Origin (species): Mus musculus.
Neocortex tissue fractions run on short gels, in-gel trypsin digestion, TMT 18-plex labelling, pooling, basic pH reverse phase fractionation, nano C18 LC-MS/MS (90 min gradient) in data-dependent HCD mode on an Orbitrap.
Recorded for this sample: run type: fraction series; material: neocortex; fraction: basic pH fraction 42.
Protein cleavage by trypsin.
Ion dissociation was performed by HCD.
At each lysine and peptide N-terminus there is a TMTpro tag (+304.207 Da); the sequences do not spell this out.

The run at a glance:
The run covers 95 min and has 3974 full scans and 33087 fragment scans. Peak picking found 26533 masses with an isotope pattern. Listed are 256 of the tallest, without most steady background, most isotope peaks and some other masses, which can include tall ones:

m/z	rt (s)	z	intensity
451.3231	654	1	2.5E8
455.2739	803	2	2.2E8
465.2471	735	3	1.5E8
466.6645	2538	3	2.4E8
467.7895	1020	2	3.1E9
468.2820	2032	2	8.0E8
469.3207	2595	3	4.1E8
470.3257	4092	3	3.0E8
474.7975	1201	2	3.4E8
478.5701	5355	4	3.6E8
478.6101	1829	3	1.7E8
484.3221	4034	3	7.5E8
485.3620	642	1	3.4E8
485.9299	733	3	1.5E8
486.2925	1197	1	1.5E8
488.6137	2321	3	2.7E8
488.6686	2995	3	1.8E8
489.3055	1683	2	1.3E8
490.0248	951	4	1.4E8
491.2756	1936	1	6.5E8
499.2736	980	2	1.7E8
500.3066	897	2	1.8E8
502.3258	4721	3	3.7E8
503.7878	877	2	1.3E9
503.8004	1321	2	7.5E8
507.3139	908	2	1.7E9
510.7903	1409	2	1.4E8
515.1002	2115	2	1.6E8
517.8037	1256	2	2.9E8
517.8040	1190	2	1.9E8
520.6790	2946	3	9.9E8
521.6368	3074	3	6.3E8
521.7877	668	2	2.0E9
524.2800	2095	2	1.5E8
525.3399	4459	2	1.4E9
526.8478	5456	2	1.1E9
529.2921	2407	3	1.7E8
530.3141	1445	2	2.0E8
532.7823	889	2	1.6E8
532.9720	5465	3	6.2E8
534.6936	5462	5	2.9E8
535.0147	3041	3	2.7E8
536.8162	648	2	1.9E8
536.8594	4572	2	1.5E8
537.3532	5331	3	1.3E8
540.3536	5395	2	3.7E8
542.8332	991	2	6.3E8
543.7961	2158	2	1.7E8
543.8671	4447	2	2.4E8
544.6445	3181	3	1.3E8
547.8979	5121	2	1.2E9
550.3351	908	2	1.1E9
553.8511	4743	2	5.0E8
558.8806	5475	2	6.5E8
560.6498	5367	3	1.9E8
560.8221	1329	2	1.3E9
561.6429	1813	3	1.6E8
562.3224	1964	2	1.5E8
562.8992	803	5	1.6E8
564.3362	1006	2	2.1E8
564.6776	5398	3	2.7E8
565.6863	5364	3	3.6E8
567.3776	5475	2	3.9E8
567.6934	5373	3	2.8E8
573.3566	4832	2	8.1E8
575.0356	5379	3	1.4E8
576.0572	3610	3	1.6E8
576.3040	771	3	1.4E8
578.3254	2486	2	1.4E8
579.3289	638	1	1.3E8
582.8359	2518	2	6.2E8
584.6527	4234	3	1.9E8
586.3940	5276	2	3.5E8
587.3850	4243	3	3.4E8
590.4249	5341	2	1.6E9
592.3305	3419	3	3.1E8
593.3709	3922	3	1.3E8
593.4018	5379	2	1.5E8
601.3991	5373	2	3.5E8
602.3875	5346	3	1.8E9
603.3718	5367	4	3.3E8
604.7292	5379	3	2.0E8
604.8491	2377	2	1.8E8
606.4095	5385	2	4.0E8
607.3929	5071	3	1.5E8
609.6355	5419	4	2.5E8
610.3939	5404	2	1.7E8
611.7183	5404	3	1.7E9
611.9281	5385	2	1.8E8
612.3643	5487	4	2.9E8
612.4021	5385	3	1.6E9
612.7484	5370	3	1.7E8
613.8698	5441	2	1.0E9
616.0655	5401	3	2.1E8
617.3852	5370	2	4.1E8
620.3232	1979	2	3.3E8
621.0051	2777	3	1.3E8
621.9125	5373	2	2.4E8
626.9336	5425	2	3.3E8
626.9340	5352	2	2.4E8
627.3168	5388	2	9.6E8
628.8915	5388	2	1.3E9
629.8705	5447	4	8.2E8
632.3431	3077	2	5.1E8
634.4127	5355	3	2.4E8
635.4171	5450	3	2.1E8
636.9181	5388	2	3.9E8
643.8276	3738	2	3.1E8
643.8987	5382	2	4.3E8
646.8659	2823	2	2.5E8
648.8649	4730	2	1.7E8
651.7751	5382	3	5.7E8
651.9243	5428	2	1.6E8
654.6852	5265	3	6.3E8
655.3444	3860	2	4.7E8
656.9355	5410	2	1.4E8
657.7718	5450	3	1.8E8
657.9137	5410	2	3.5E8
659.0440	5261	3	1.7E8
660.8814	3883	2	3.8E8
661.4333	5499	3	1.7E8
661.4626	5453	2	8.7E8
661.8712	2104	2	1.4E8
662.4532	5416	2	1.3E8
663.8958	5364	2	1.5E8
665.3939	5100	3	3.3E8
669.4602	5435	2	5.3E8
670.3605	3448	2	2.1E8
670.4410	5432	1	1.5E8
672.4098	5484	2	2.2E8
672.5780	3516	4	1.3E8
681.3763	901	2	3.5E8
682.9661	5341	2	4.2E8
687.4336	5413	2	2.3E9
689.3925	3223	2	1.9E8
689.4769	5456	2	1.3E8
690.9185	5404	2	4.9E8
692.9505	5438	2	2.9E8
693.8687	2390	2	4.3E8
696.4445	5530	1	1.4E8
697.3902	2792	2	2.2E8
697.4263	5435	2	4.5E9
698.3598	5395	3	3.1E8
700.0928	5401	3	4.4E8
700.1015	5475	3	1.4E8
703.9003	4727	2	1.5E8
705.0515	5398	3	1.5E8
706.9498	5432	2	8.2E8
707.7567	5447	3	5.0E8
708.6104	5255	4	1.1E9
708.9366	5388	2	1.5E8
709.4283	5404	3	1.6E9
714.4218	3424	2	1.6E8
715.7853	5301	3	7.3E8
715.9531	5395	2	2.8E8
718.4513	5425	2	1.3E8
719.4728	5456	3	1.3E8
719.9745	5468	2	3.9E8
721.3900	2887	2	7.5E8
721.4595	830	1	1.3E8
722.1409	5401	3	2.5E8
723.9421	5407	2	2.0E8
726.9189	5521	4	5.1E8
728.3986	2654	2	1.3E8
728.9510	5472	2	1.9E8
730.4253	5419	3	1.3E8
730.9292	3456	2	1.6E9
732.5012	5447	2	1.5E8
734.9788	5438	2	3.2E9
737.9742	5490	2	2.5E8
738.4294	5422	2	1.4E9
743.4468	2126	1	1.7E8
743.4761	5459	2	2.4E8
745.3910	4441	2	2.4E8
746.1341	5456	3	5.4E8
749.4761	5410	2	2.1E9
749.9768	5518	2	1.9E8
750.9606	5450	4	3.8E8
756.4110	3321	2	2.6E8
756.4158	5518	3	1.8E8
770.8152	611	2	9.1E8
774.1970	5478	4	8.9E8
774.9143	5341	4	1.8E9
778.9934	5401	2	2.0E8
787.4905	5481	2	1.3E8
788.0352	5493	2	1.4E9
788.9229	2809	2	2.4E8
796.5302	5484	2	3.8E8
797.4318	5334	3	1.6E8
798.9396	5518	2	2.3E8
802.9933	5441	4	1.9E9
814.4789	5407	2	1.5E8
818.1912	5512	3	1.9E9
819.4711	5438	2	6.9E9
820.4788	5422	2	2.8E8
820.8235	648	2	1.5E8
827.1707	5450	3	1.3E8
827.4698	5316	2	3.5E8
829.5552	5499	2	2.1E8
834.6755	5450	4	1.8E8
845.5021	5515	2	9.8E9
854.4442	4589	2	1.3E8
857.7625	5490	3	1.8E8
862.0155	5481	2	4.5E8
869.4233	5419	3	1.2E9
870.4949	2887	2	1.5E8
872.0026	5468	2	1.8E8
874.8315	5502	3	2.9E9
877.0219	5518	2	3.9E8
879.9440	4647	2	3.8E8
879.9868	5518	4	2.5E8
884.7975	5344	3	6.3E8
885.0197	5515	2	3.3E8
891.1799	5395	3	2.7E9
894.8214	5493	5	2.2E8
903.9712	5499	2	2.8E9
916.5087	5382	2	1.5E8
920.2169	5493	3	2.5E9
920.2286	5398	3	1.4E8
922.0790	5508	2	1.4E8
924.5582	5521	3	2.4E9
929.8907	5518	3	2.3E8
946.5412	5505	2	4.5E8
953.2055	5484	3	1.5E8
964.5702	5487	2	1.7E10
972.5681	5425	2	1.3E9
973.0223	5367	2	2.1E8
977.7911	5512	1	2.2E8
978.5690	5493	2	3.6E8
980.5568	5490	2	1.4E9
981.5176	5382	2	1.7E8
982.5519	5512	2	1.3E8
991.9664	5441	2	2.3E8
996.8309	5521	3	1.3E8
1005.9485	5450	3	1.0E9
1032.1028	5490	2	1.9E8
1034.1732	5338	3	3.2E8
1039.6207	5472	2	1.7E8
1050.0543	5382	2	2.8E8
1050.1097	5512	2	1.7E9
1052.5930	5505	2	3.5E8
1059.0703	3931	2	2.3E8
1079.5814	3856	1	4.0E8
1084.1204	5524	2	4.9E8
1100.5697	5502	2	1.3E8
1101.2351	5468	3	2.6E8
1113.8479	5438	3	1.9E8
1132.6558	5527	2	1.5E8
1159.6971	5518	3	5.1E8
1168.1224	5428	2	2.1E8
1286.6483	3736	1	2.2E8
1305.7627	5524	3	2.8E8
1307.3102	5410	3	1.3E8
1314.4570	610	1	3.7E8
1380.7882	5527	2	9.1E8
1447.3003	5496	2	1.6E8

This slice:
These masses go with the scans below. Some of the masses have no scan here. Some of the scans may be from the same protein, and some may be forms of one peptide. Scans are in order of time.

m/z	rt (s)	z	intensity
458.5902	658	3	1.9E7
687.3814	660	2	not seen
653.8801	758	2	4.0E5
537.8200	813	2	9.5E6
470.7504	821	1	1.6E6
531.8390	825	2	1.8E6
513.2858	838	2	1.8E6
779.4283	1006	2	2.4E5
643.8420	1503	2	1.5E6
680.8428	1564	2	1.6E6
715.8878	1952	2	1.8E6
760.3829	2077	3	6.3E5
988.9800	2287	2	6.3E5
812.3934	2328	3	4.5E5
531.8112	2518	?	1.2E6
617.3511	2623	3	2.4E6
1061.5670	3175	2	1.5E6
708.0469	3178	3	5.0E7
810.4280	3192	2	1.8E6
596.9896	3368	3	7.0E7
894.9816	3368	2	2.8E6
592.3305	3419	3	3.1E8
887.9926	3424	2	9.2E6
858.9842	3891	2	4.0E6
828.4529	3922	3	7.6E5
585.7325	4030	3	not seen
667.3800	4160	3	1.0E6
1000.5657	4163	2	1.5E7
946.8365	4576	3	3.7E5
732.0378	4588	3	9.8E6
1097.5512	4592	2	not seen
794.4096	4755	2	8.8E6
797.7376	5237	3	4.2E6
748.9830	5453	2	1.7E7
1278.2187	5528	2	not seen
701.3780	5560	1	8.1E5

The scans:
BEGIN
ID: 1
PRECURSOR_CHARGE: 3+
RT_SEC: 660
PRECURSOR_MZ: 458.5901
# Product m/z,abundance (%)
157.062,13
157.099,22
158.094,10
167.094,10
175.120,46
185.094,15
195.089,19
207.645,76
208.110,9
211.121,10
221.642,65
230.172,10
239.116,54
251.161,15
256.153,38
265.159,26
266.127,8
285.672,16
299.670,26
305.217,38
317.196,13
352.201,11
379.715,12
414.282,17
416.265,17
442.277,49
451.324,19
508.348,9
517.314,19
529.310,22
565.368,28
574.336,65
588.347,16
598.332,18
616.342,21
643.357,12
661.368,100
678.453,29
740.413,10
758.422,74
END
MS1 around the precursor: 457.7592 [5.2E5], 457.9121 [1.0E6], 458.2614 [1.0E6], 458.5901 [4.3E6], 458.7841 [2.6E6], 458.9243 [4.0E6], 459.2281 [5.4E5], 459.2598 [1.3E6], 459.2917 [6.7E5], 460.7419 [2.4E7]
Labelled peaks: y1 = 175.120, y3 = 317.196, y4 = 416.265, y5 = 517.314, y6 = 574.336, y7 = 661.368, y8 = 758.422, y8^2 = 379.715, b1 = 442.277, b1^2 = 221.642, b2 = 529.310, b2^2 = 265.159, b3 = 616.342, y1-17 = 158.094, y7-18 = 643.357, y8-18 = 740.413, b2-18^2 = 256.153, b3-18 = 598.332, b3-18^2 = 299.670, a1 = 414.282, a3 = 588.347, int SP-28 = 157.099, int SP = 185.094, cleaved tag = 305.217
Best match: HSSPSGTVAAR, probability 0.99

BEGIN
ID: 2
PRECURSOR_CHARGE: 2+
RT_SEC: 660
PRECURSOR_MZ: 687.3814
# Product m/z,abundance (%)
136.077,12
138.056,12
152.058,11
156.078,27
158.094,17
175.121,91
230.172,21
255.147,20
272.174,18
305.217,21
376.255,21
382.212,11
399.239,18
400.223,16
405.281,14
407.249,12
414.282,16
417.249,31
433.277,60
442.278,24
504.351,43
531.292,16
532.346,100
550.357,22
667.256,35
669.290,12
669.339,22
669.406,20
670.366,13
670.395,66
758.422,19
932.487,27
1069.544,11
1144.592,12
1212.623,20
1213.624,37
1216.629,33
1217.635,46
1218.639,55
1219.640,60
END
Same neutral mass as scan 1, at another charge and at about the same time. Recurring here: that scan's b1, y1 and y8.
Labelled peaks: y1 = 175.121, y8 = 758.422, y10 = 932.487, b1 = 442.278, y1-17 = 158.094, y4-17 = 399.239, a1 = 414.282, cleaved tag = 305.217
Best match: HSSPSGTVAAR, probability 0.90

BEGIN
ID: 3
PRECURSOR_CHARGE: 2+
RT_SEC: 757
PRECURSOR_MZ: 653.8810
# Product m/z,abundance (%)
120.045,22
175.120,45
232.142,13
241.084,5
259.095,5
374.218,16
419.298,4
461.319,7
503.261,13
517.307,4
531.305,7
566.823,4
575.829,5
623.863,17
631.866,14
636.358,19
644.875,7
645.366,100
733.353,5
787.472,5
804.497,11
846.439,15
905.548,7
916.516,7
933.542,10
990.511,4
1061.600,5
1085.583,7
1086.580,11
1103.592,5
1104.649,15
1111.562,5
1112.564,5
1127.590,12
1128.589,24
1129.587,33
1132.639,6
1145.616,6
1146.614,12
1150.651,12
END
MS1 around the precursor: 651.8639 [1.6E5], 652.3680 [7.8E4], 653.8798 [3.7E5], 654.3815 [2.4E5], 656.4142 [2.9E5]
Labelled peaks: y1 = 175.120, y3 = 374.218, y4 = 503.261, y6 = 733.353, y7 = 846.439, b1 = 461.319, b4 = 804.497, b5 = 933.542, b6 = 1061.600, b6^2 = 531.305, b7 = 1132.639, b7^2 = 566.823, b4-17 = 787.472, b5-17 = 916.516, a5 = 905.548, a7 = 1104.649, precursor-18^2 = 644.875, precursor-17^2 = 645.366, int EE-18 = 241.084, int EE = 259.095
Best match: RLTEEQAR, probability 0.55 / RITEEQAR, probability 0.40
Mass alone cannot separate the I and L versions.

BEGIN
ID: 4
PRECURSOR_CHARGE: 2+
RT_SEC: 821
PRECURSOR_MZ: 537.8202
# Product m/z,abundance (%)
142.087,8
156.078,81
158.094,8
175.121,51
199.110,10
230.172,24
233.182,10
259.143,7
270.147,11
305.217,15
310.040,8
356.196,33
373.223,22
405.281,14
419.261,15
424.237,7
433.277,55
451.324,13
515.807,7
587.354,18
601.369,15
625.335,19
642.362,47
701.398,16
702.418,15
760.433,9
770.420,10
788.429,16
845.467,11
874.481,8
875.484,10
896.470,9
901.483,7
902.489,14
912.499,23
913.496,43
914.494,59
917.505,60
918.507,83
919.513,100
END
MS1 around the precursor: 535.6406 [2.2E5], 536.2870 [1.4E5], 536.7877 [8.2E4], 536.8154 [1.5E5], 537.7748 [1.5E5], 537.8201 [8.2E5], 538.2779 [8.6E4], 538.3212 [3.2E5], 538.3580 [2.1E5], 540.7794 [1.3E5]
Labelled peaks: y1 = 175.121, y3 = 373.223, y6 = 642.362, b1 = 433.277, b3 = 601.369, b4 = 702.418, y1-17 = 158.094, y2-17 = 259.143, y3-17 = 356.196, y6-17 = 625.335, a1 = 405.281, int PAT = 270.147, cleaved tag = 305.217
Best match: QPATPTR, probability 0.85 / another sequence or form, probability 0.15

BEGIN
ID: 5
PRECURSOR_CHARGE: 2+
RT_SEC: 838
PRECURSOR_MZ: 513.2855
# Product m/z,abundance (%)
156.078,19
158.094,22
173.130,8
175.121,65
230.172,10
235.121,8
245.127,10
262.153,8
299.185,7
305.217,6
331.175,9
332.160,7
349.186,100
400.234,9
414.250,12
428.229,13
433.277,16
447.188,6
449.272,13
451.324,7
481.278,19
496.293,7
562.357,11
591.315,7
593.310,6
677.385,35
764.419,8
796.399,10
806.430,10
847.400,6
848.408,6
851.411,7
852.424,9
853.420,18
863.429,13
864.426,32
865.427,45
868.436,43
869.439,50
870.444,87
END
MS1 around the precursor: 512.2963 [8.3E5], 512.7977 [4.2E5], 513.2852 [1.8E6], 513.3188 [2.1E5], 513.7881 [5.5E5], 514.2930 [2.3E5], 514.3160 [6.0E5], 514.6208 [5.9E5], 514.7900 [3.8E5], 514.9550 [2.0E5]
Labelled peaks: y1 = 175.121, y2 = 262.153, y3 = 349.186, b2 = 449.272, b3 = 562.357, b4 = 677.385, b5 = 764.419, y1-17 = 158.094, y2-17 = 245.127, y3-18 = 331.175, y3-17 = 332.160, y4-17 = 447.188, cleaved tag = 305.217
Best match: GSLDSSR, probability 0.99

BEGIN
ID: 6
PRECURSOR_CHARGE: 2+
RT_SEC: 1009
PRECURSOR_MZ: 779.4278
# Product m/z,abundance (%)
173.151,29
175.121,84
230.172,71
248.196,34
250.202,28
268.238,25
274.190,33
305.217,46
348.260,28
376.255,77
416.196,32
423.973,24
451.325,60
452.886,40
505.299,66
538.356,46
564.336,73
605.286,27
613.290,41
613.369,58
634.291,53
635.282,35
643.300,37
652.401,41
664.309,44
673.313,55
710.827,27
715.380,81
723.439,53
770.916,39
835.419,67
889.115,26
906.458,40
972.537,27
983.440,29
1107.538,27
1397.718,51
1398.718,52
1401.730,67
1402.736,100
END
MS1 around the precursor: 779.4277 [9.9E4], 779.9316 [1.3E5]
Labelled peaks: y1 = 451.325, y2 = 538.356, y3 = 652.401, y4 = 723.439, b1 = 376.255, b2 = 505.299, b5 = 835.419, b6 = 906.458, b8 = 1107.538, a1 = 348.260, a3 = 564.336, precursor-17^2 = 770.916, cleaved tag = 305.217
Best match: AESNEANSK, probability 0.99

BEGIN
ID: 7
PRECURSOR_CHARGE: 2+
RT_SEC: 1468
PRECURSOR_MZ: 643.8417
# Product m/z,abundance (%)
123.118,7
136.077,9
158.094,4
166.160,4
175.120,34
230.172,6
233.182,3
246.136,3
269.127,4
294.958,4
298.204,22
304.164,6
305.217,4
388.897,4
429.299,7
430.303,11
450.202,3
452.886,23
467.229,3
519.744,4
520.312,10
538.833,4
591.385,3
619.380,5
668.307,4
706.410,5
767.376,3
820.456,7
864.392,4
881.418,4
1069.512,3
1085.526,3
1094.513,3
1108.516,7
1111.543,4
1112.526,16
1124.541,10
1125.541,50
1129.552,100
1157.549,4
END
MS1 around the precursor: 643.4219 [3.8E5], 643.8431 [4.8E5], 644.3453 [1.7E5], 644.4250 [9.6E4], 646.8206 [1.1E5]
Labelled peaks: y1 = 175.120, y2 = 304.164, y3 = 467.229, y5 = 668.307, y6 = 767.376, y7 = 881.418, b2 = 520.312, b3 = 619.380, b4 = 706.410, b5 = 820.456, y1-17 = 158.094, y3-17 = 450.202, y7-17 = 864.392, a3 = 591.385, immonium Y = 136.077, cleaved tag = 305.217
Best match: TNVSNYER, probability 0.99

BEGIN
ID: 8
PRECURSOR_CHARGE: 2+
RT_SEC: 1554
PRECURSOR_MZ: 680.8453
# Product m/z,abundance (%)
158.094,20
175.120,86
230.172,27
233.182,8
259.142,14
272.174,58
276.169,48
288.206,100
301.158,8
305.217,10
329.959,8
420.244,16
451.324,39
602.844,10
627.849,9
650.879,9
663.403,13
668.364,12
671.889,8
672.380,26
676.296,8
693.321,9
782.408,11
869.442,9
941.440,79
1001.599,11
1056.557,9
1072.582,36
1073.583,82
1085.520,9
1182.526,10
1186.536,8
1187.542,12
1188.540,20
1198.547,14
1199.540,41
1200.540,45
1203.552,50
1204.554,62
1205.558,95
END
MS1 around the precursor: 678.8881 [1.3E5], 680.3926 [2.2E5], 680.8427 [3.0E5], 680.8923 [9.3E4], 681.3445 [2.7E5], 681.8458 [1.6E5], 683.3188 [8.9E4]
Labelled peaks: y1 = 175.120, y2 = 276.169, y6 = 693.321, y8 = 941.440, b1 = 420.244, b3 = 668.364, b4 = 782.408, b5 = 869.442, b7 = 1085.520, y1-17 = 158.094, y2-17 = 259.142, y6-17 = 676.296, cleaved tag = 305.217
Best match: DFTNSSETR, probability 0.99

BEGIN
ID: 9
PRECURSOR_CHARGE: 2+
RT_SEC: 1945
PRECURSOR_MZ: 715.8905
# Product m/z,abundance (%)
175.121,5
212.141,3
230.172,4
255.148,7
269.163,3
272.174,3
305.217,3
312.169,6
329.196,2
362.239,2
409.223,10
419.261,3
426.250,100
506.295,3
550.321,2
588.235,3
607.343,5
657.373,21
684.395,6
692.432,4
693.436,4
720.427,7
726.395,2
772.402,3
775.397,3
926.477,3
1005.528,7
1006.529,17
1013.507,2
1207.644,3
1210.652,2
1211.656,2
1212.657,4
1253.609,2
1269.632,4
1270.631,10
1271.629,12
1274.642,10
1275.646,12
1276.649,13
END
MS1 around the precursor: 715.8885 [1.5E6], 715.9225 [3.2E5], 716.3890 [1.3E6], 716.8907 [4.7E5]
Labelled peaks: y1 = 175.121, y2 = 272.174, y3 = 329.196, y7 = 657.373, b1 = 419.261, b2 = 506.295, y2-17 = 255.148, y3-17 = 312.169, cleaved tag = 305.217
Best match: NSPGNGSALGPR, probability 0.90

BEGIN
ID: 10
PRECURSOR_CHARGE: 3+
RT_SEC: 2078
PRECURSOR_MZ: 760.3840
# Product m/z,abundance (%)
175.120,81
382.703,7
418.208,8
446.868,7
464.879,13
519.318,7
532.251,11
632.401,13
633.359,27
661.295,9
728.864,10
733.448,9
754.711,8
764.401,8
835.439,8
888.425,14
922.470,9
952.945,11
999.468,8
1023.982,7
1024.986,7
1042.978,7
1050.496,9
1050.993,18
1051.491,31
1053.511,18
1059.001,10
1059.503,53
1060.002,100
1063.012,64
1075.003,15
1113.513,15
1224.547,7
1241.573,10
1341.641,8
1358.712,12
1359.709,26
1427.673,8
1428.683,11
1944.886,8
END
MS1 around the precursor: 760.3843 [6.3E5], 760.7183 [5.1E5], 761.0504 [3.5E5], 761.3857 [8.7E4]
Labelled peaks: y1 = 175.120, y4 = 418.208, y5 = 532.251, y6 = 661.295, b3 = 633.359, b4 = 764.401, b5 = 835.439, b6 = 922.470, y9-17 = 999.468, y10-17 = 1113.513, y11-17 = 1241.573, y13-17 = 1427.673, precursor-17^3 = 754.711, y13-17 iso1 = 1428.683
Best match: AEQMASVQNAQRENAGDR, probability 0.90

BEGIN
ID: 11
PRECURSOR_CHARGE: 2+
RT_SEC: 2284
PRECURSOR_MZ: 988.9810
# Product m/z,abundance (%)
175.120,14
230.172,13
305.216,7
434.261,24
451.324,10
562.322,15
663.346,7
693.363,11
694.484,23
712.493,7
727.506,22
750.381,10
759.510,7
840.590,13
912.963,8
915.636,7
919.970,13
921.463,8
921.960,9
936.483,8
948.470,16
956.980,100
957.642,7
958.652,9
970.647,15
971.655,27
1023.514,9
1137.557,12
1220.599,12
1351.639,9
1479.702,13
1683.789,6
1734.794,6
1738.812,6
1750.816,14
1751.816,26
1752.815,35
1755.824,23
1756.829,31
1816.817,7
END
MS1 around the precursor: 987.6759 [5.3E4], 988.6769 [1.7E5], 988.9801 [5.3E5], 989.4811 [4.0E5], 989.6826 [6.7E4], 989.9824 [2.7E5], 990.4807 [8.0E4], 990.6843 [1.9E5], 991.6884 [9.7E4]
Labelled peaks: y1 = 175.120, y7 = 663.346, y8 = 750.381, y10 = 936.483, y11 = 1023.514, y12 = 1137.557, b1 = 434.261, b2 = 562.322, b3 = 693.363, y13-64 = 1220.599, y14-64 = 1351.639, y15-64 = 1479.702, precursor-64^2 = 956.980, cleaved tag = 305.216
Best match: EQMM(ox)NSSVSSGSGSLR, probability 0.95

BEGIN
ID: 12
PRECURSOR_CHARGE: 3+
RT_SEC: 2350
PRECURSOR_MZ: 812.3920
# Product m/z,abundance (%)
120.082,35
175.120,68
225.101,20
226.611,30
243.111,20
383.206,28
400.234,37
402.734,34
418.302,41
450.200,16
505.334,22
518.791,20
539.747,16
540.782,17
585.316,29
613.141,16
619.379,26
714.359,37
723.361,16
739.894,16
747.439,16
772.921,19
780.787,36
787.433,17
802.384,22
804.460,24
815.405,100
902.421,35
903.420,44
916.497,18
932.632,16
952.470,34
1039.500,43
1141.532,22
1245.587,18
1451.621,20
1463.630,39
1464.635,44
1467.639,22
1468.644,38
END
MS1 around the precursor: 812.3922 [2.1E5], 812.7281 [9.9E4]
Labelled peaks: y1 = 175.120, y3 = 400.234, y5 = 585.316, y6 = 714.359, y7 = 815.405, y8 = 952.470, y9 = 1039.500, b1 = 418.302, b2 = 505.334, b4 = 619.379, b5 = 747.439, b6 = 804.460, y3-17 = 383.206, b6-17 = 787.433, b14-17^2 = 802.384, int SH = 225.101, int GGQ = 243.111, immonium F = 120.082
Best match: LSGGQGGESDGFSHTEGQPQR, probability 0.90

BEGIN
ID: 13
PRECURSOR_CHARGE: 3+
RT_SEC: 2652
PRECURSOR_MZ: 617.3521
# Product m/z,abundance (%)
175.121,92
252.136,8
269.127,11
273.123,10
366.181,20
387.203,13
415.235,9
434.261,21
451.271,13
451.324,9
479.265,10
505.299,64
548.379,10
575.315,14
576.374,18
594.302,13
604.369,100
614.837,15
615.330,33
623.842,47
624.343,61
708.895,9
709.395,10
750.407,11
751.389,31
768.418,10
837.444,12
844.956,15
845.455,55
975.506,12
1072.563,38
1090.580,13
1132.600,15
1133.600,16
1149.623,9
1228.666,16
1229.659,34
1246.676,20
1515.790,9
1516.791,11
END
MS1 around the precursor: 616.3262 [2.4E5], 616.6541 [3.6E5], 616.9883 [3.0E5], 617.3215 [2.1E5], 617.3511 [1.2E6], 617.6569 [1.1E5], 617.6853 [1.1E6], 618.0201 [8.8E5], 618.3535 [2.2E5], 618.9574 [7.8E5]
Labelled peaks: y1 = 175.121, y3 = 387.203, y6 = 768.418, y10 = 1149.623, y10^2 = 575.315, y11 = 1246.676, y11^2 = 623.842, y13^2 = 708.895, b1 = 434.261, b2 = 505.299, b3 = 604.369, y2-17 = 273.123, y6-18 = 750.407, y6-17 = 751.389, y10-17 = 1132.600, y11-18 = 1228.666, y11-17 = 1229.659, y11-18^2 = 614.837, y11-17^2 = 615.330, a3 = 576.374, int PPG = 252.136, int PGN = 269.127, int PPGN = 366.181, int PPGNI = 479.265, int PQRPD = 594.302, y11^2 iso1 = 624.343, y13^2 iso1 = 709.395, y10-17 iso1 = 1133.600
Best match: EAVPPGNIPQRPDR, probability 0.99

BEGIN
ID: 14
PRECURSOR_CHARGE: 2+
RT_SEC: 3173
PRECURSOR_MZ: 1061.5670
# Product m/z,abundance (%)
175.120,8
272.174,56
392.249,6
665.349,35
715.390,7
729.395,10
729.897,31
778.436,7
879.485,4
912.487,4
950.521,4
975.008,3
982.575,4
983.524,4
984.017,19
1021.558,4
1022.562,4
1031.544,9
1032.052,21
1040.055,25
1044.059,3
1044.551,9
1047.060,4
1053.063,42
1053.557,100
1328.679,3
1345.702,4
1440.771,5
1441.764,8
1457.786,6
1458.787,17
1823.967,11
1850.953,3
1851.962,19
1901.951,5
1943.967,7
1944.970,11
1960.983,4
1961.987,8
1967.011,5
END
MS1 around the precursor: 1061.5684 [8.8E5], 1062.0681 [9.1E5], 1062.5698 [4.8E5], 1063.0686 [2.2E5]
Labelled peaks: y1 = 175.120, y2 = 272.174, y6 = 715.390, y9 = 1044.551, y14 = 1457.786, y14^2 = 729.395, b1 = 392.249, b4 = 665.349, b5 = 778.436, b6 = 879.485, b7 = 950.521, b8 = 1021.558, b16 = 1850.953, precursor-17^2 = 1053.063, b8 iso1 = 1022.562, precursor-17^2 iso1 = 1053.557
Best match: STGDITAAGVTEASREPR, probability 0.99

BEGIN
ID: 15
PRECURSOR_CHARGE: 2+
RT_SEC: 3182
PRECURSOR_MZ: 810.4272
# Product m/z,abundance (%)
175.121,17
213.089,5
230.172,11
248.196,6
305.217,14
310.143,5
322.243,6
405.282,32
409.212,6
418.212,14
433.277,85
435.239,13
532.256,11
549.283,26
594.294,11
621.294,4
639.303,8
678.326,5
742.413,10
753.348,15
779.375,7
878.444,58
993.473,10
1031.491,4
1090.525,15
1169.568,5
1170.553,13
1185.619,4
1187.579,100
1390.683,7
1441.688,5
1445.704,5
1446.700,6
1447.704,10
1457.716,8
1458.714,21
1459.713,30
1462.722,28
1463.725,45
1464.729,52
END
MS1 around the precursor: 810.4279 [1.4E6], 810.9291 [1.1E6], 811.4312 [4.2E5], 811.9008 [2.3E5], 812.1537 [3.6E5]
Labelled peaks: y1 = 175.121, y3 = 435.239, y4 = 549.283, y5 = 678.326, y6 = 779.375, y7 = 878.444, y8 = 993.473, y9 = 1090.525, y10 = 1187.579, y10^2 = 594.294, b1 = 433.277, b4 = 742.413, b8 = 1185.619, y3-17 = 418.212, y4-17 = 532.256, y10-18 = 1169.568, y10-17 = 1170.553, a1 = 405.282, int PD = 213.089, int PPD = 310.143, int PPDV = 409.212, int PPDVTE = 639.303, cleaved tag = 305.217
Best match: QPPDVTENPYR, probability 0.99

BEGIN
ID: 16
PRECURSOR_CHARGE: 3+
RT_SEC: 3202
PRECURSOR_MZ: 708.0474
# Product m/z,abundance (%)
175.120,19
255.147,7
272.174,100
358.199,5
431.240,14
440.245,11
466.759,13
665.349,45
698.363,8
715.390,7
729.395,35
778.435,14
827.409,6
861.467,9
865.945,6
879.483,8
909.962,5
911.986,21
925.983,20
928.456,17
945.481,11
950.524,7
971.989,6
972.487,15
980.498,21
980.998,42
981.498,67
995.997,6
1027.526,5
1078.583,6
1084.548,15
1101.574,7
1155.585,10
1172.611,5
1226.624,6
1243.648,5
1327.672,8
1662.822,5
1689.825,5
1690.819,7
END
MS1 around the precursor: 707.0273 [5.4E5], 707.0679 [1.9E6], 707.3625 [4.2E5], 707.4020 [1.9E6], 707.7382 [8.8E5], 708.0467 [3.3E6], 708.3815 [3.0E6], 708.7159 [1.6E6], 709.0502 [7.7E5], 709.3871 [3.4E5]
Same neutral mass as scan 14, in a different charge state and at about the same time. Recurring here: that scan's b4, b5, b6, b7, y1, y2, y6 and y14^2.
Labelled peaks: y1 = 175.120, y2 = 272.174, y6 = 715.390, y6^2 = 358.199, y8 = 945.481, y10 = 1101.574, y11 = 1172.611, y12 = 1243.648, y14^2 = 729.395, y17^2 = 865.945, b4 = 665.349, b5 = 778.435, b6 = 879.483, b7 = 950.524, b9 = 1078.583, b15^2 = 861.467, b16^2 = 925.983, y2-17 = 255.147, y6-17 = 698.363, y7-17 = 827.409, y8-17 = 928.456, y9-17 = 1027.526, y10-17 = 1084.548, y11-17 = 1155.585, y12-17 = 1226.624, y13-17 = 1327.672
Best match: STGDITAAGVTEASREPR, probability 0.99

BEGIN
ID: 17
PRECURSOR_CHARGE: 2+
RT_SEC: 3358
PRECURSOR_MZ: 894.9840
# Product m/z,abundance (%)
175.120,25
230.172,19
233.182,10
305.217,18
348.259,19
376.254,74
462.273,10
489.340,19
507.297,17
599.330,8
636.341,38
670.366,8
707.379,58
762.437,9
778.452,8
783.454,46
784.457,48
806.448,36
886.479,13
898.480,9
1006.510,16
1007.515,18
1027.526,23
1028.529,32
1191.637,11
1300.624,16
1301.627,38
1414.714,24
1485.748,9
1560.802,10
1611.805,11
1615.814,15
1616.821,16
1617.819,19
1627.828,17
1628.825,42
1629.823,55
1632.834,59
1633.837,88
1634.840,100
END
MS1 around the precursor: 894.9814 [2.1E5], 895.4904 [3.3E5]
Labelled peaks: y1 = 175.120, y4 = 462.273, y5 = 599.330, y6 = 670.366, y7 = 783.454, y8 = 898.480, y9 = 1027.526, y12 = 1300.624, b1 = 376.254, b2 = 489.340, b5 = 762.437, b7 = 1006.510, b11 = 1414.714, a1 = 348.259, cleaved tag = 305.217, b7 iso1 = 1007.515
Best match: AIGTDEDLAHSSIR, probability 0.99

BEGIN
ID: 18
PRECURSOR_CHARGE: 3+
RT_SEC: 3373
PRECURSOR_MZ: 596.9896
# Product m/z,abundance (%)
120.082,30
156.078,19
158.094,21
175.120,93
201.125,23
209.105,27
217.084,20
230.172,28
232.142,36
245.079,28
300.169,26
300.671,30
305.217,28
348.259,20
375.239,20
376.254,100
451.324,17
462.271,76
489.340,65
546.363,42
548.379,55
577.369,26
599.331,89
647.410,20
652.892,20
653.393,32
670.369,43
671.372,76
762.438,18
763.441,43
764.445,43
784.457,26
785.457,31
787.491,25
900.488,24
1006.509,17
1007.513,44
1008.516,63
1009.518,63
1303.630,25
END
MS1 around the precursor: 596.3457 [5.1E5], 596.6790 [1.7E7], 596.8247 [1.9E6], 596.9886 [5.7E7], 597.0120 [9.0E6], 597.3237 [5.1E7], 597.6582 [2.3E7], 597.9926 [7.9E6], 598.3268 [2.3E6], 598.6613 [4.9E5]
Same neutral mass as scan 17, in a different charge state and at about the same time. The peaks in common include that scan's b1, b2, b5, b7, y1, y4, y5 and y6.
Labelled peaks: y1 = 175.120, y3 = 375.239, y4 = 462.271, y5 = 599.331, y5^2 = 300.169, y6 = 670.369, b1 = 376.254, b2 = 489.340, b3 = 546.363, b4 = 647.410, b5 = 762.438, b7 = 1006.509, y1-17 = 158.094, y9-18 = 1009.518, a1 = 348.259, int SI = 201.125, int AH = 209.105, int TD = 217.084, int DE = 245.079, cleaved tag = 305.217
Best match: AIGTDEDLAHSSIR, probability 0.99

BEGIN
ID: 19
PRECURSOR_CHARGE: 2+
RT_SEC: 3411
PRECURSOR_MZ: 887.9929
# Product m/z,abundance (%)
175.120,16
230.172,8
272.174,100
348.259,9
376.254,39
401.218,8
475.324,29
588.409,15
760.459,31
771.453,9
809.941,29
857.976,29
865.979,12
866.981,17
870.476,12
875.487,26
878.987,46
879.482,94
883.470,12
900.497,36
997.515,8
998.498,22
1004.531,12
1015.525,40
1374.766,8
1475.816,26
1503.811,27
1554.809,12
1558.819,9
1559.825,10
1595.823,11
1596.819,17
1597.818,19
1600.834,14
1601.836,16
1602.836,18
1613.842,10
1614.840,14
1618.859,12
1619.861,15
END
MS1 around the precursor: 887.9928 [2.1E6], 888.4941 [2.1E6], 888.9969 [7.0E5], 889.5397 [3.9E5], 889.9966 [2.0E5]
Labelled peaks: y1 = 175.120, y2 = 272.174, y3 = 401.218, y6 = 771.453, y7 = 900.497, y8 = 1015.525, b1 = 376.254, b2 = 475.324, b3 = 588.409, b5 = 760.459, b6 = 875.487, b7 = 1004.531, b10 = 1374.766, b11 = 1503.811, y7-17 = 883.470, y8-18 = 997.515, y8-17 = 998.498, a1 = 348.259, a11 = 1475.816, precursor-18^2 = 878.987, precursor-17^2 = 879.482
Best match: AVLGDDEITREPR, probability 0.99

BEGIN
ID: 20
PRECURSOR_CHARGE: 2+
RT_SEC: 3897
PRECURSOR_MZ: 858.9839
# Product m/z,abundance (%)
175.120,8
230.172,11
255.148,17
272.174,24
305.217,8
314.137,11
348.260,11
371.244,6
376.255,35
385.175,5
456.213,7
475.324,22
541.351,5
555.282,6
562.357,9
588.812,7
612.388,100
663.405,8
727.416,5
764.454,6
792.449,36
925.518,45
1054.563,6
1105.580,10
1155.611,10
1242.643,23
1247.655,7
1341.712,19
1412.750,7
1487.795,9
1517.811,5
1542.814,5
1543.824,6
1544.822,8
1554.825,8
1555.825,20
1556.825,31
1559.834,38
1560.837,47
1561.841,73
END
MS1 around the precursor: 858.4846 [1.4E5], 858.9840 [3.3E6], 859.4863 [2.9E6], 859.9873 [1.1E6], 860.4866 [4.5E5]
Labelled peaks: y1 = 175.120, y2 = 272.174, y3 = 371.244, y5 = 541.351, y6 = 612.388, y7 = 727.416, y9 = 925.518, y10 = 1054.563, y11 = 1155.611, y12 = 1242.643, y13 = 1341.712, b1 = 376.255, b2 = 475.324, b3 = 562.357, b4 = 663.405, b5 = 792.449, b8 = 1105.580, b10 = 1247.655, y2-17 = 255.148, a1 = 348.260, a5 = 764.454, int PTD = 314.137, int PTDA = 385.175, int PTDAA = 456.213, int PTDAAV = 555.282, cleaved tag = 305.217
Best match: AVSTEPTDAAVVPR, probability 0.99

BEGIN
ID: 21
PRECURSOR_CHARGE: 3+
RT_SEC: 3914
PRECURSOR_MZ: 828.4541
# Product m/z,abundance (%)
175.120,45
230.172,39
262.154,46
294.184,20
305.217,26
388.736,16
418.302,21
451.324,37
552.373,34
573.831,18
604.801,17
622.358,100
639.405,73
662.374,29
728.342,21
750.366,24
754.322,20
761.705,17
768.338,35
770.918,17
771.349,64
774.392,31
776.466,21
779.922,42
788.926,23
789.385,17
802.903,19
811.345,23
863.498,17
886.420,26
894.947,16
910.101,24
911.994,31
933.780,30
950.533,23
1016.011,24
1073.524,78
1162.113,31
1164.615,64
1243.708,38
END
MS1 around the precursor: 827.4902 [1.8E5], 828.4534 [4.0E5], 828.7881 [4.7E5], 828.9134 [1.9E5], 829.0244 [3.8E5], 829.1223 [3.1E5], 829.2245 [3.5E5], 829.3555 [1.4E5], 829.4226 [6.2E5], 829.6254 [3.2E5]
Labelled peaks: y1 = 175.120, y2 = 262.154, b1 = 418.302, b3 = 662.374, b7-17 = 1073.524, cleaved tag = 305.217
Best match: LEDGQENGKTEVAIESR, probability 0.90

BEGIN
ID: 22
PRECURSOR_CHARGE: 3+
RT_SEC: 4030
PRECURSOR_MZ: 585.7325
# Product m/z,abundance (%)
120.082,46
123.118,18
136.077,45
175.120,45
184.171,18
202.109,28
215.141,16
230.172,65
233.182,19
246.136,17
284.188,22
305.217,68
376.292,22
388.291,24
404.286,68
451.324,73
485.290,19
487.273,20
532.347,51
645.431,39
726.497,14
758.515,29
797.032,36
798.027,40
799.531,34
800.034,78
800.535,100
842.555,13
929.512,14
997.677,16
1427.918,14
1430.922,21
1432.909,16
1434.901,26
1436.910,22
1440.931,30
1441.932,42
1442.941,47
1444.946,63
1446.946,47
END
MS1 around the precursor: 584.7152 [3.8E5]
Labelled peaks: y1 = 451.324, y3 = 997.677, b1 = 404.286, b2 = 532.347, b3 = 645.431, b4 = 758.515, a1 = 376.292, cleaved tag = 305.217
Best match: VQIINKK, probability 0.99

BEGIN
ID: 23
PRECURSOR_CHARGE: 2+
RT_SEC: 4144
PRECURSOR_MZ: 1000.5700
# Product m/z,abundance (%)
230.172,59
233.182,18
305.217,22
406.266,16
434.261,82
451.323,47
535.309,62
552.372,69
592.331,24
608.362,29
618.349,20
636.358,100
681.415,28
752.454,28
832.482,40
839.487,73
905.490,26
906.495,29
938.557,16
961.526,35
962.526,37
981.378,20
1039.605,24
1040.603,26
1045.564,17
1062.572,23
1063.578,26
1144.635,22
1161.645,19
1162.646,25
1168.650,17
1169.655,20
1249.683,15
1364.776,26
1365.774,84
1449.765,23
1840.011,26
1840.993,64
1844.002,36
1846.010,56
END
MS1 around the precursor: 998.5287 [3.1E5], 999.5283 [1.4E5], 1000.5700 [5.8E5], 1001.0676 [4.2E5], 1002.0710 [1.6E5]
Labelled peaks: y1 = 451.323, y2 = 552.372, y3 = 681.415, y4 = 752.454, y5 = 839.487, y6 = 938.557, y7 = 1039.605, y8 = 1168.650, y10 = 1364.776, b1 = 434.261, b2 = 535.309, b3 = 636.358, b5 = 832.482, b6 = 961.526, b7 = 1062.572, b8 = 1161.645, b3-18 = 618.349, a1 = 406.266, a3 = 608.362, cleaved tag = 305.217, b6 iso1 = 962.526, y7 iso1 = 1040.603, b7 iso1 = 1063.578, b8 iso1 = 1162.646, y8 iso1 = 1169.655
Best match: ETTPVETVSAETK, probability 0.99

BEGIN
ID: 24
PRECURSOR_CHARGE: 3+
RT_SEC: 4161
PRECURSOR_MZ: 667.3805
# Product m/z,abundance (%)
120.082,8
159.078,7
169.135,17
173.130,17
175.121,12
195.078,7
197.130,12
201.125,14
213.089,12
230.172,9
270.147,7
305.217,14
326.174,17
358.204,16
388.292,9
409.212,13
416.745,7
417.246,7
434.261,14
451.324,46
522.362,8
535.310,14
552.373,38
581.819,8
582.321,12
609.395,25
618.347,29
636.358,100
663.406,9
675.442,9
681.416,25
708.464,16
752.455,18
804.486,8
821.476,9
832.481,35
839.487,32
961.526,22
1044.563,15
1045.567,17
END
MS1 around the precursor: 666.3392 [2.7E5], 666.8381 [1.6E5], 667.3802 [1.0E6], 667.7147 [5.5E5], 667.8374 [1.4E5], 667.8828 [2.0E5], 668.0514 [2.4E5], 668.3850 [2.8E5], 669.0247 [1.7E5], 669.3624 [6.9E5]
Same neutral mass as scan 23, at another charge and at about the same time. Shared peaks include that scan's b3, b5, b6, y1, y2, y3, y4 and y5.
Labelled peaks: y1 = 451.324, y2 = 552.373, y3 = 681.416, y4 = 752.455, y5 = 839.487, b1 = 434.261, b2 = 535.310, b3 = 636.358, b5 = 832.481, b6 = 961.526, y3-18 = 663.406, y5-18 = 821.476, b3-18 = 618.347, b7-18 = 1044.563, a5 = 804.486, int SA = 159.078, int PV-28 = 169.135, int TV-28 = 173.130, int PV = 197.130, int TV = 201.125, int PVE = 326.174, cleaved tag = 305.217, b7-18 iso1 = 1045.567
Best match: ETTPVETVSAETK, probability 0.99

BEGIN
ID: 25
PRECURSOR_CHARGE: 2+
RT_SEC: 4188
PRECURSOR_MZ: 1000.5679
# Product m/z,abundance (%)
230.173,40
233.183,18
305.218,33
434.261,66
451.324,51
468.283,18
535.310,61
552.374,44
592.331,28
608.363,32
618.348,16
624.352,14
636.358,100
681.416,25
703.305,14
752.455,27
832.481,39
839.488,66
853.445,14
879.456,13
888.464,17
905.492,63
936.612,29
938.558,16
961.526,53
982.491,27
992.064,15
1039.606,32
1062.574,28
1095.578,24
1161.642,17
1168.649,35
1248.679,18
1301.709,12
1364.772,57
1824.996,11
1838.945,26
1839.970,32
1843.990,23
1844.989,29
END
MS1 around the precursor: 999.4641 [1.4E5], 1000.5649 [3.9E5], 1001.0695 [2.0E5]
The same neutral mass as scan 24, at another charge and at about the same time. The peaks in common include that scan's b3, b5, b6, y1, y2, y3, y4 and y5.
Labelled peaks: y1 = 451.324, y2 = 552.374, y3 = 681.416, y4 = 752.455, y5 = 839.488, y6 = 938.558, y7 = 1039.606, y8 = 1168.649, y10 = 1364.772, b1 = 434.261, b2 = 535.310, b3 = 636.358, b5 = 832.481, b6 = 961.526, b7 = 1062.574, b8 = 1161.642, b9 = 1248.679, b3-18 = 618.348, b10-18 = 1301.709, a3 = 608.363, cleaved tag = 305.218
Best match: ETTPVETVSAETK, probability 0.99

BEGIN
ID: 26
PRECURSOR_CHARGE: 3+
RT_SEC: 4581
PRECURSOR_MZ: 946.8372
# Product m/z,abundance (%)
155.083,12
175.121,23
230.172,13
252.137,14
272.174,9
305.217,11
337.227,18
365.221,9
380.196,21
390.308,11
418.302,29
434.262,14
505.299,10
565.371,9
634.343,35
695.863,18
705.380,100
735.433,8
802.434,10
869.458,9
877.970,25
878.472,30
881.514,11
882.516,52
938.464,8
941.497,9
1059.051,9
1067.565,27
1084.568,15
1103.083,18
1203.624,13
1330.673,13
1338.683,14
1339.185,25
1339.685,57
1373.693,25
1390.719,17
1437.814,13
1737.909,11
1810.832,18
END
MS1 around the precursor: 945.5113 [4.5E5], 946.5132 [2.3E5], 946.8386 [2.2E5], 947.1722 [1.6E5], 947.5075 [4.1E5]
Labelled peaks: y1 = 175.121, y5 = 735.433, y12 = 1390.719, y12^2 = 695.863, y16^2 = 877.970, y20^2 = 1067.565, y21^2 = 1103.083, b1 = 434.262, b2 = 505.299, b3 = 634.343, b4 = 705.380, b5 = 802.434, b8 = 1084.568, y12-17 = 1373.693, y16-17 = 1737.909, y16-17^2 = 869.458, y20-17^2 = 1059.051, int PG = 155.083, int PPG = 252.137, int PGPL = 365.221, int PPGQ = 380.196, cleaved tag = 305.217, y16^2 iso1 = 878.472
Best match: EAEAPPGQPGPLPGSSPTELQYRR, probability 0.90

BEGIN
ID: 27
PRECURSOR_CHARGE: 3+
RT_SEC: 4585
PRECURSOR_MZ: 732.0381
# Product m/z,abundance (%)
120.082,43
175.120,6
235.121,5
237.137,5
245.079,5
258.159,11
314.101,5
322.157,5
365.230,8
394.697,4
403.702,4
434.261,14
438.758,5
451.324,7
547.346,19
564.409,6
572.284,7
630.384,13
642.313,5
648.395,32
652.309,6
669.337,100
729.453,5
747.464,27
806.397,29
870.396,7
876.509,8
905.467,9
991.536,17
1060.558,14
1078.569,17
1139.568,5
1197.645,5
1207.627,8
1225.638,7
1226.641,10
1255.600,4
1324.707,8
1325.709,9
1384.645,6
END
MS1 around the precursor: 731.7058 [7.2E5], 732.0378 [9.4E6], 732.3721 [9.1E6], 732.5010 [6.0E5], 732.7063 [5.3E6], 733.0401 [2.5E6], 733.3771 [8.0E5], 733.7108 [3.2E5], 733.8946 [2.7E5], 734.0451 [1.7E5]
Labelled peaks: y1 = 175.120, y2 = 322.157, y7 = 870.396, b1 = 434.261, b2 = 547.346, b3 = 648.395, b4 = 747.464, b5 = 876.509, b6 = 991.536, b7 = 1078.569, b8 = 1225.638, b9 = 1324.707, y2-64 = 258.159, y5-64 = 572.284, y6-64 = 669.337, y7-64 = 806.397, y8-64 = 905.467, y10-64 = 1139.568, b3-18 = 630.384, b4-18 = 729.453, b7-18 = 1060.558, b8-18 = 1207.627, a8 = 1197.645, int HP = 235.121, int VH = 237.137, int ED = 245.079, immonium F = 120.082, b8 iso1 = 1226.641, b9 iso1 = 1325.709
Best match: EITVEDSFVHPANEM(ox)R, probability 0.99

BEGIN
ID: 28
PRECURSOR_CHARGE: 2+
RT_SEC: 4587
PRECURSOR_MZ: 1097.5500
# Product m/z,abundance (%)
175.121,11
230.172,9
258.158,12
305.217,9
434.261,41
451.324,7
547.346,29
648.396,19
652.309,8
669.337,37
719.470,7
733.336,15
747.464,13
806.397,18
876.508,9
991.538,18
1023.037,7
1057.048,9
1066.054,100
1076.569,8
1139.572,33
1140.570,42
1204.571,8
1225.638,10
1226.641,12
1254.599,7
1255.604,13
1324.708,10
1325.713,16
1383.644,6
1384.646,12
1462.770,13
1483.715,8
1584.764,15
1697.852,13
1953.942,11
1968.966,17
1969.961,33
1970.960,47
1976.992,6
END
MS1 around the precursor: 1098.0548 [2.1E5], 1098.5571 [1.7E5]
The same neutral mass as scan 27, in a different charge state and at about the same time. Shared peaks include that scan's b2, b3, b4, b5, b6, b8, b9 and y1.
Labelled peaks: y1 = 175.121, y6 = 733.336, b1 = 434.261, b2 = 547.346, b3 = 648.396, b4 = 747.464, b5 = 876.508, b6 = 991.538, b8 = 1225.638, b9 = 1324.708, y2-64 = 258.158, y6-64 = 669.337, y7-64 = 806.397, y10-64 = 1139.572, y11-64 = 1254.599, y12-64 = 1383.644, a4 = 719.470, cleaved tag = 305.217, y10-64 iso1 = 1140.570, b8 iso1 = 1226.641
Best match: EITVEDSFVHPANEM(ox)R, probability 0.99

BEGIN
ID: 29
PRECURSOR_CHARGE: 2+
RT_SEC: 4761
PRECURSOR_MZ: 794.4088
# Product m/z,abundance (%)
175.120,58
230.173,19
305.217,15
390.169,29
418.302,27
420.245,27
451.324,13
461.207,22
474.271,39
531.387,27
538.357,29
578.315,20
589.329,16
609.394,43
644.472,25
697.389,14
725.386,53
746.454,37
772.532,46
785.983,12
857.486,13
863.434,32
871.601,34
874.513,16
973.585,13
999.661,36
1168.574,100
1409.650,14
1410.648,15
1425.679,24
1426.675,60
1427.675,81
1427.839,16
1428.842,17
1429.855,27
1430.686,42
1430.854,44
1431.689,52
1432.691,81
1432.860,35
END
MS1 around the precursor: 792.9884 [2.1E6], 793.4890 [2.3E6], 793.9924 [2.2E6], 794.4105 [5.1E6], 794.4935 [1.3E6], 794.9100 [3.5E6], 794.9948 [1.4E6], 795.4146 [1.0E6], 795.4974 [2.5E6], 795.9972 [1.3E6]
Labelled peaks: y1 = 175.120, y4 = 474.271, y7 = 863.434, y10 = 1168.574, b1 = 420.245, b3 = 578.315, b4 = 725.386, a4 = 697.389, int PYE = 390.169, int PYEA = 461.207, cleaved tag = 305.217
Best match: DASFPYEAVER, probability 0.99

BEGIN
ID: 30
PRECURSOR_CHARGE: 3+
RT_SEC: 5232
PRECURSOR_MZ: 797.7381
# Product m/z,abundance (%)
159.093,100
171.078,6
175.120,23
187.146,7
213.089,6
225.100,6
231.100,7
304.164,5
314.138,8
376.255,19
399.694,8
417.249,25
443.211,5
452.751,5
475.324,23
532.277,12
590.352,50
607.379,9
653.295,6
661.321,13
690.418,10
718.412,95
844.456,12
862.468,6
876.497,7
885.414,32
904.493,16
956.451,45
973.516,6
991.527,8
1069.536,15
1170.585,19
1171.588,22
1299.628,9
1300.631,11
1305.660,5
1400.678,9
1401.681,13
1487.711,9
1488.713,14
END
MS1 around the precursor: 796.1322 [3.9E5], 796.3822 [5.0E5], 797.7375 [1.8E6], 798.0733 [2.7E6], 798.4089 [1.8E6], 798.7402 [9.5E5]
Labelled peaks: y1 = 175.120, y2 = 304.164, y3 = 417.249, y4 = 532.277, y5 = 661.321, y6^2 = 399.694, y7 = 885.414, y7^2 = 443.211, y8 = 956.451, y9 = 1069.536, y10 = 1170.585, y11 = 1299.628, y12 = 1400.678, y13 = 1487.711, b1 = 376.255, b2 = 475.324, b3 = 590.352, b4 = 718.412, b5 = 904.493, b6 = 991.527, b6-18 = 973.516, a4 = 690.418, a5 = 876.497, int TE-18 = 213.089, int SH = 225.100, int TE = 231.100, immonium W = 159.093, y10 iso1 = 1171.588, y11 iso1 = 1300.631, y12 iso1 = 1401.681, y13 iso1 = 1488.713
Best match: AVDQWSTETIASHEDIER, probability 0.99

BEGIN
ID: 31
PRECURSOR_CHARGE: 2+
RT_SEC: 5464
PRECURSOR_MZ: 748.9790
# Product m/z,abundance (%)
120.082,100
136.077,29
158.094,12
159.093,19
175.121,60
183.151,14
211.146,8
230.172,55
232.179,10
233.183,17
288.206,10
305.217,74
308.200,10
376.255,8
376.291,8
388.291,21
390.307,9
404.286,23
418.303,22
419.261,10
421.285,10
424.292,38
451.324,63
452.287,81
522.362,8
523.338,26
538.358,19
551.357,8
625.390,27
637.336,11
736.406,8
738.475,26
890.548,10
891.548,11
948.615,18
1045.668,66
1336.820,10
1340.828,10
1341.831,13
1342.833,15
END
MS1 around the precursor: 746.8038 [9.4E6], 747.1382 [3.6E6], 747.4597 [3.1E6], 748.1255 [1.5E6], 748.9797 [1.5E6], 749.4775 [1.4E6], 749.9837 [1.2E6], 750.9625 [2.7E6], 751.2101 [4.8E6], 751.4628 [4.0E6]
Labelled peaks: y1 = 451.324, y2 = 538.358, y3 = 625.390, y4 = 738.475, y6 = 948.615, y7 = 1045.668, y7^2 = 523.338, b1 = 452.287, a1 = 424.292, int PI-28 = 183.151, int PI = 211.146, int PPI = 308.200, int PPIL = 421.285, immonium F = 120.082, cleaved tag = 305.217
Best match: FPPILSSK, probability 0.99

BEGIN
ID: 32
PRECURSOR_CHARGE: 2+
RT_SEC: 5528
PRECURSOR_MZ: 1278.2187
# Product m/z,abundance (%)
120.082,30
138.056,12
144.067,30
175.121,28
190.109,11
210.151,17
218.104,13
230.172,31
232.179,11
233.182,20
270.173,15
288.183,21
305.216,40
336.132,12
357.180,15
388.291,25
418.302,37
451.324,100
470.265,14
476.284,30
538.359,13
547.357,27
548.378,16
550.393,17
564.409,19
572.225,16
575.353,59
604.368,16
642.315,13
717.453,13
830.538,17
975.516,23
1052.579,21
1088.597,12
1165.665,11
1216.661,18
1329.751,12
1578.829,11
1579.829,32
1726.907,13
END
Labelled peaks: y1 = 175.121, y16 = 1578.829, b1 = 418.302, b3 = 604.368, b4 = 717.453, b5 = 830.538, immonium F = 120.082, cleaved tag = 305.216
Best match: LGELLFPSSLAGETLGSFSGLR, probability 0.90

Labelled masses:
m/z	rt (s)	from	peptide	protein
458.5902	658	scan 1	HSSPSGTVAAR	Apc
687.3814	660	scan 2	HSSPSGTVAAR	Apc
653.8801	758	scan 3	RLTEEQAR (I or L uncertain)	Dlg1 (or a close relative)
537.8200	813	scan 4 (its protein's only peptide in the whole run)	QPATPTR	Dync1li2 (or a close relative) (rests on one peptide)
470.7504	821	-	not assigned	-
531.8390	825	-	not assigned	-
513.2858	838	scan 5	GSLDSSR	Apc
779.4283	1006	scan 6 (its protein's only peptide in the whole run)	AESNEANSK	Bbs1 (rests on one peptide)
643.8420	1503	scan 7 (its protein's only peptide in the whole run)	TNVSNYER	Rdh7 (rests on one peptide)
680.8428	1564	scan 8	DFTNSSETR	Clasp2
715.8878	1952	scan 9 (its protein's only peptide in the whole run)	NSPGNGSALGPR	Tnik (rests on one peptide)
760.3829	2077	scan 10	AEQMASVQNAQRENAGDR	Tjp2
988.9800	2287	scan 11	EQMM(ox)NSSVSSGSGSLR	Dlg1
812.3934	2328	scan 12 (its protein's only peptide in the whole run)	LSGGQGGESDGFSHTEGQPQR	Rbm33 (rests on one peptide)
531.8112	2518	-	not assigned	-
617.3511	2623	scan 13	EAVPPGNIPQRPDR	Lrrc7
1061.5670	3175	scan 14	STGDITAAGVTEASREPR	Tjp2
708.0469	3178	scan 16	STGDITAAGVTEASREPR	Tjp2
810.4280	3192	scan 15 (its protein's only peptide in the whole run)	QPPDVTENPYR	Cwf19l1 (rests on one peptide)
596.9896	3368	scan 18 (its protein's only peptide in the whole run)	AIGTDEDLAHSSIR	Nfs1 (rests on one peptide)
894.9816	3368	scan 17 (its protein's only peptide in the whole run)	AIGTDEDLAHSSIR	Nfs1 (rests on one peptide)
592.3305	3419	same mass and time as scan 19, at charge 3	AVLGDDEITREPR	Dlg1
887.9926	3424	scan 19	AVLGDDEITREPR	Dlg1
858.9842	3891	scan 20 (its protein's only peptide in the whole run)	AVSTEPTDAAVVPR	Sparcl1 (rests on one peptide)
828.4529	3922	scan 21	LEDGQENGKTEVAIESR	Dus3l
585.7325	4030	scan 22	VQIINKK	Mapt
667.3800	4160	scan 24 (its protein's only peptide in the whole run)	ETTPVETVSAETK	Cep170b (rests on one peptide)
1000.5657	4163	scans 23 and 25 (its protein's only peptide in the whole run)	ETTPVETVSAETK	Cep170b (rests on one peptide)
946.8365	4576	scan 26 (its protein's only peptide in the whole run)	EAEAPPGQPGPLPGSSPTELQYRR	Acap3 (rests on one peptide)
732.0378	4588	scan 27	EITVEDSFVHPANEM(ox)R	Lrrc7
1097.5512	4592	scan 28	EITVEDSFVHPANEM(ox)R	Lrrc7
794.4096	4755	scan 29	DASFPYEAVER	Akap1
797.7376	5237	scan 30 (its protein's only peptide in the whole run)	AVDQWSTETIASHEDIER	Lgals3bp (rests on one peptide)
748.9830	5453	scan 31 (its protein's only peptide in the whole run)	FPPILSSK	Slc4a1ap (rests on one peptide)
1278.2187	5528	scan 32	LGELLFPSSLAGETLGSFSGLR	Nup214
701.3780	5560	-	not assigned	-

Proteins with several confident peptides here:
- Scans 1, 2 and 5: 2 peptides of Adenomatous polyposis coli protein (Apc, Q61315). These scans cover residues 837-843 and 2772-2782 of its 2845 residues.
- Scans 3, 11 and 19: 3 peptides of Disks large homolog 1 (Dlg1, Q811D0). These scans cover residues 453-465, 562-577 and 845-852 of its 905 residues. 1 of the peptides could also come from a close relative.
- Scans 10, 14 and 16: 2 peptides of Tight junction protein 2 (Tjp2, Q9Z0U1). These scans cover residues 441-458 and 645-662 of its 1167 residues.
- Scans 13, 27 and 28: 2 peptides of Leucine-rich repeat-containing protein 7 (Lrrc7, Q80TE7). These scans cover residues 623-638 and 744-757 of its 1490 residues.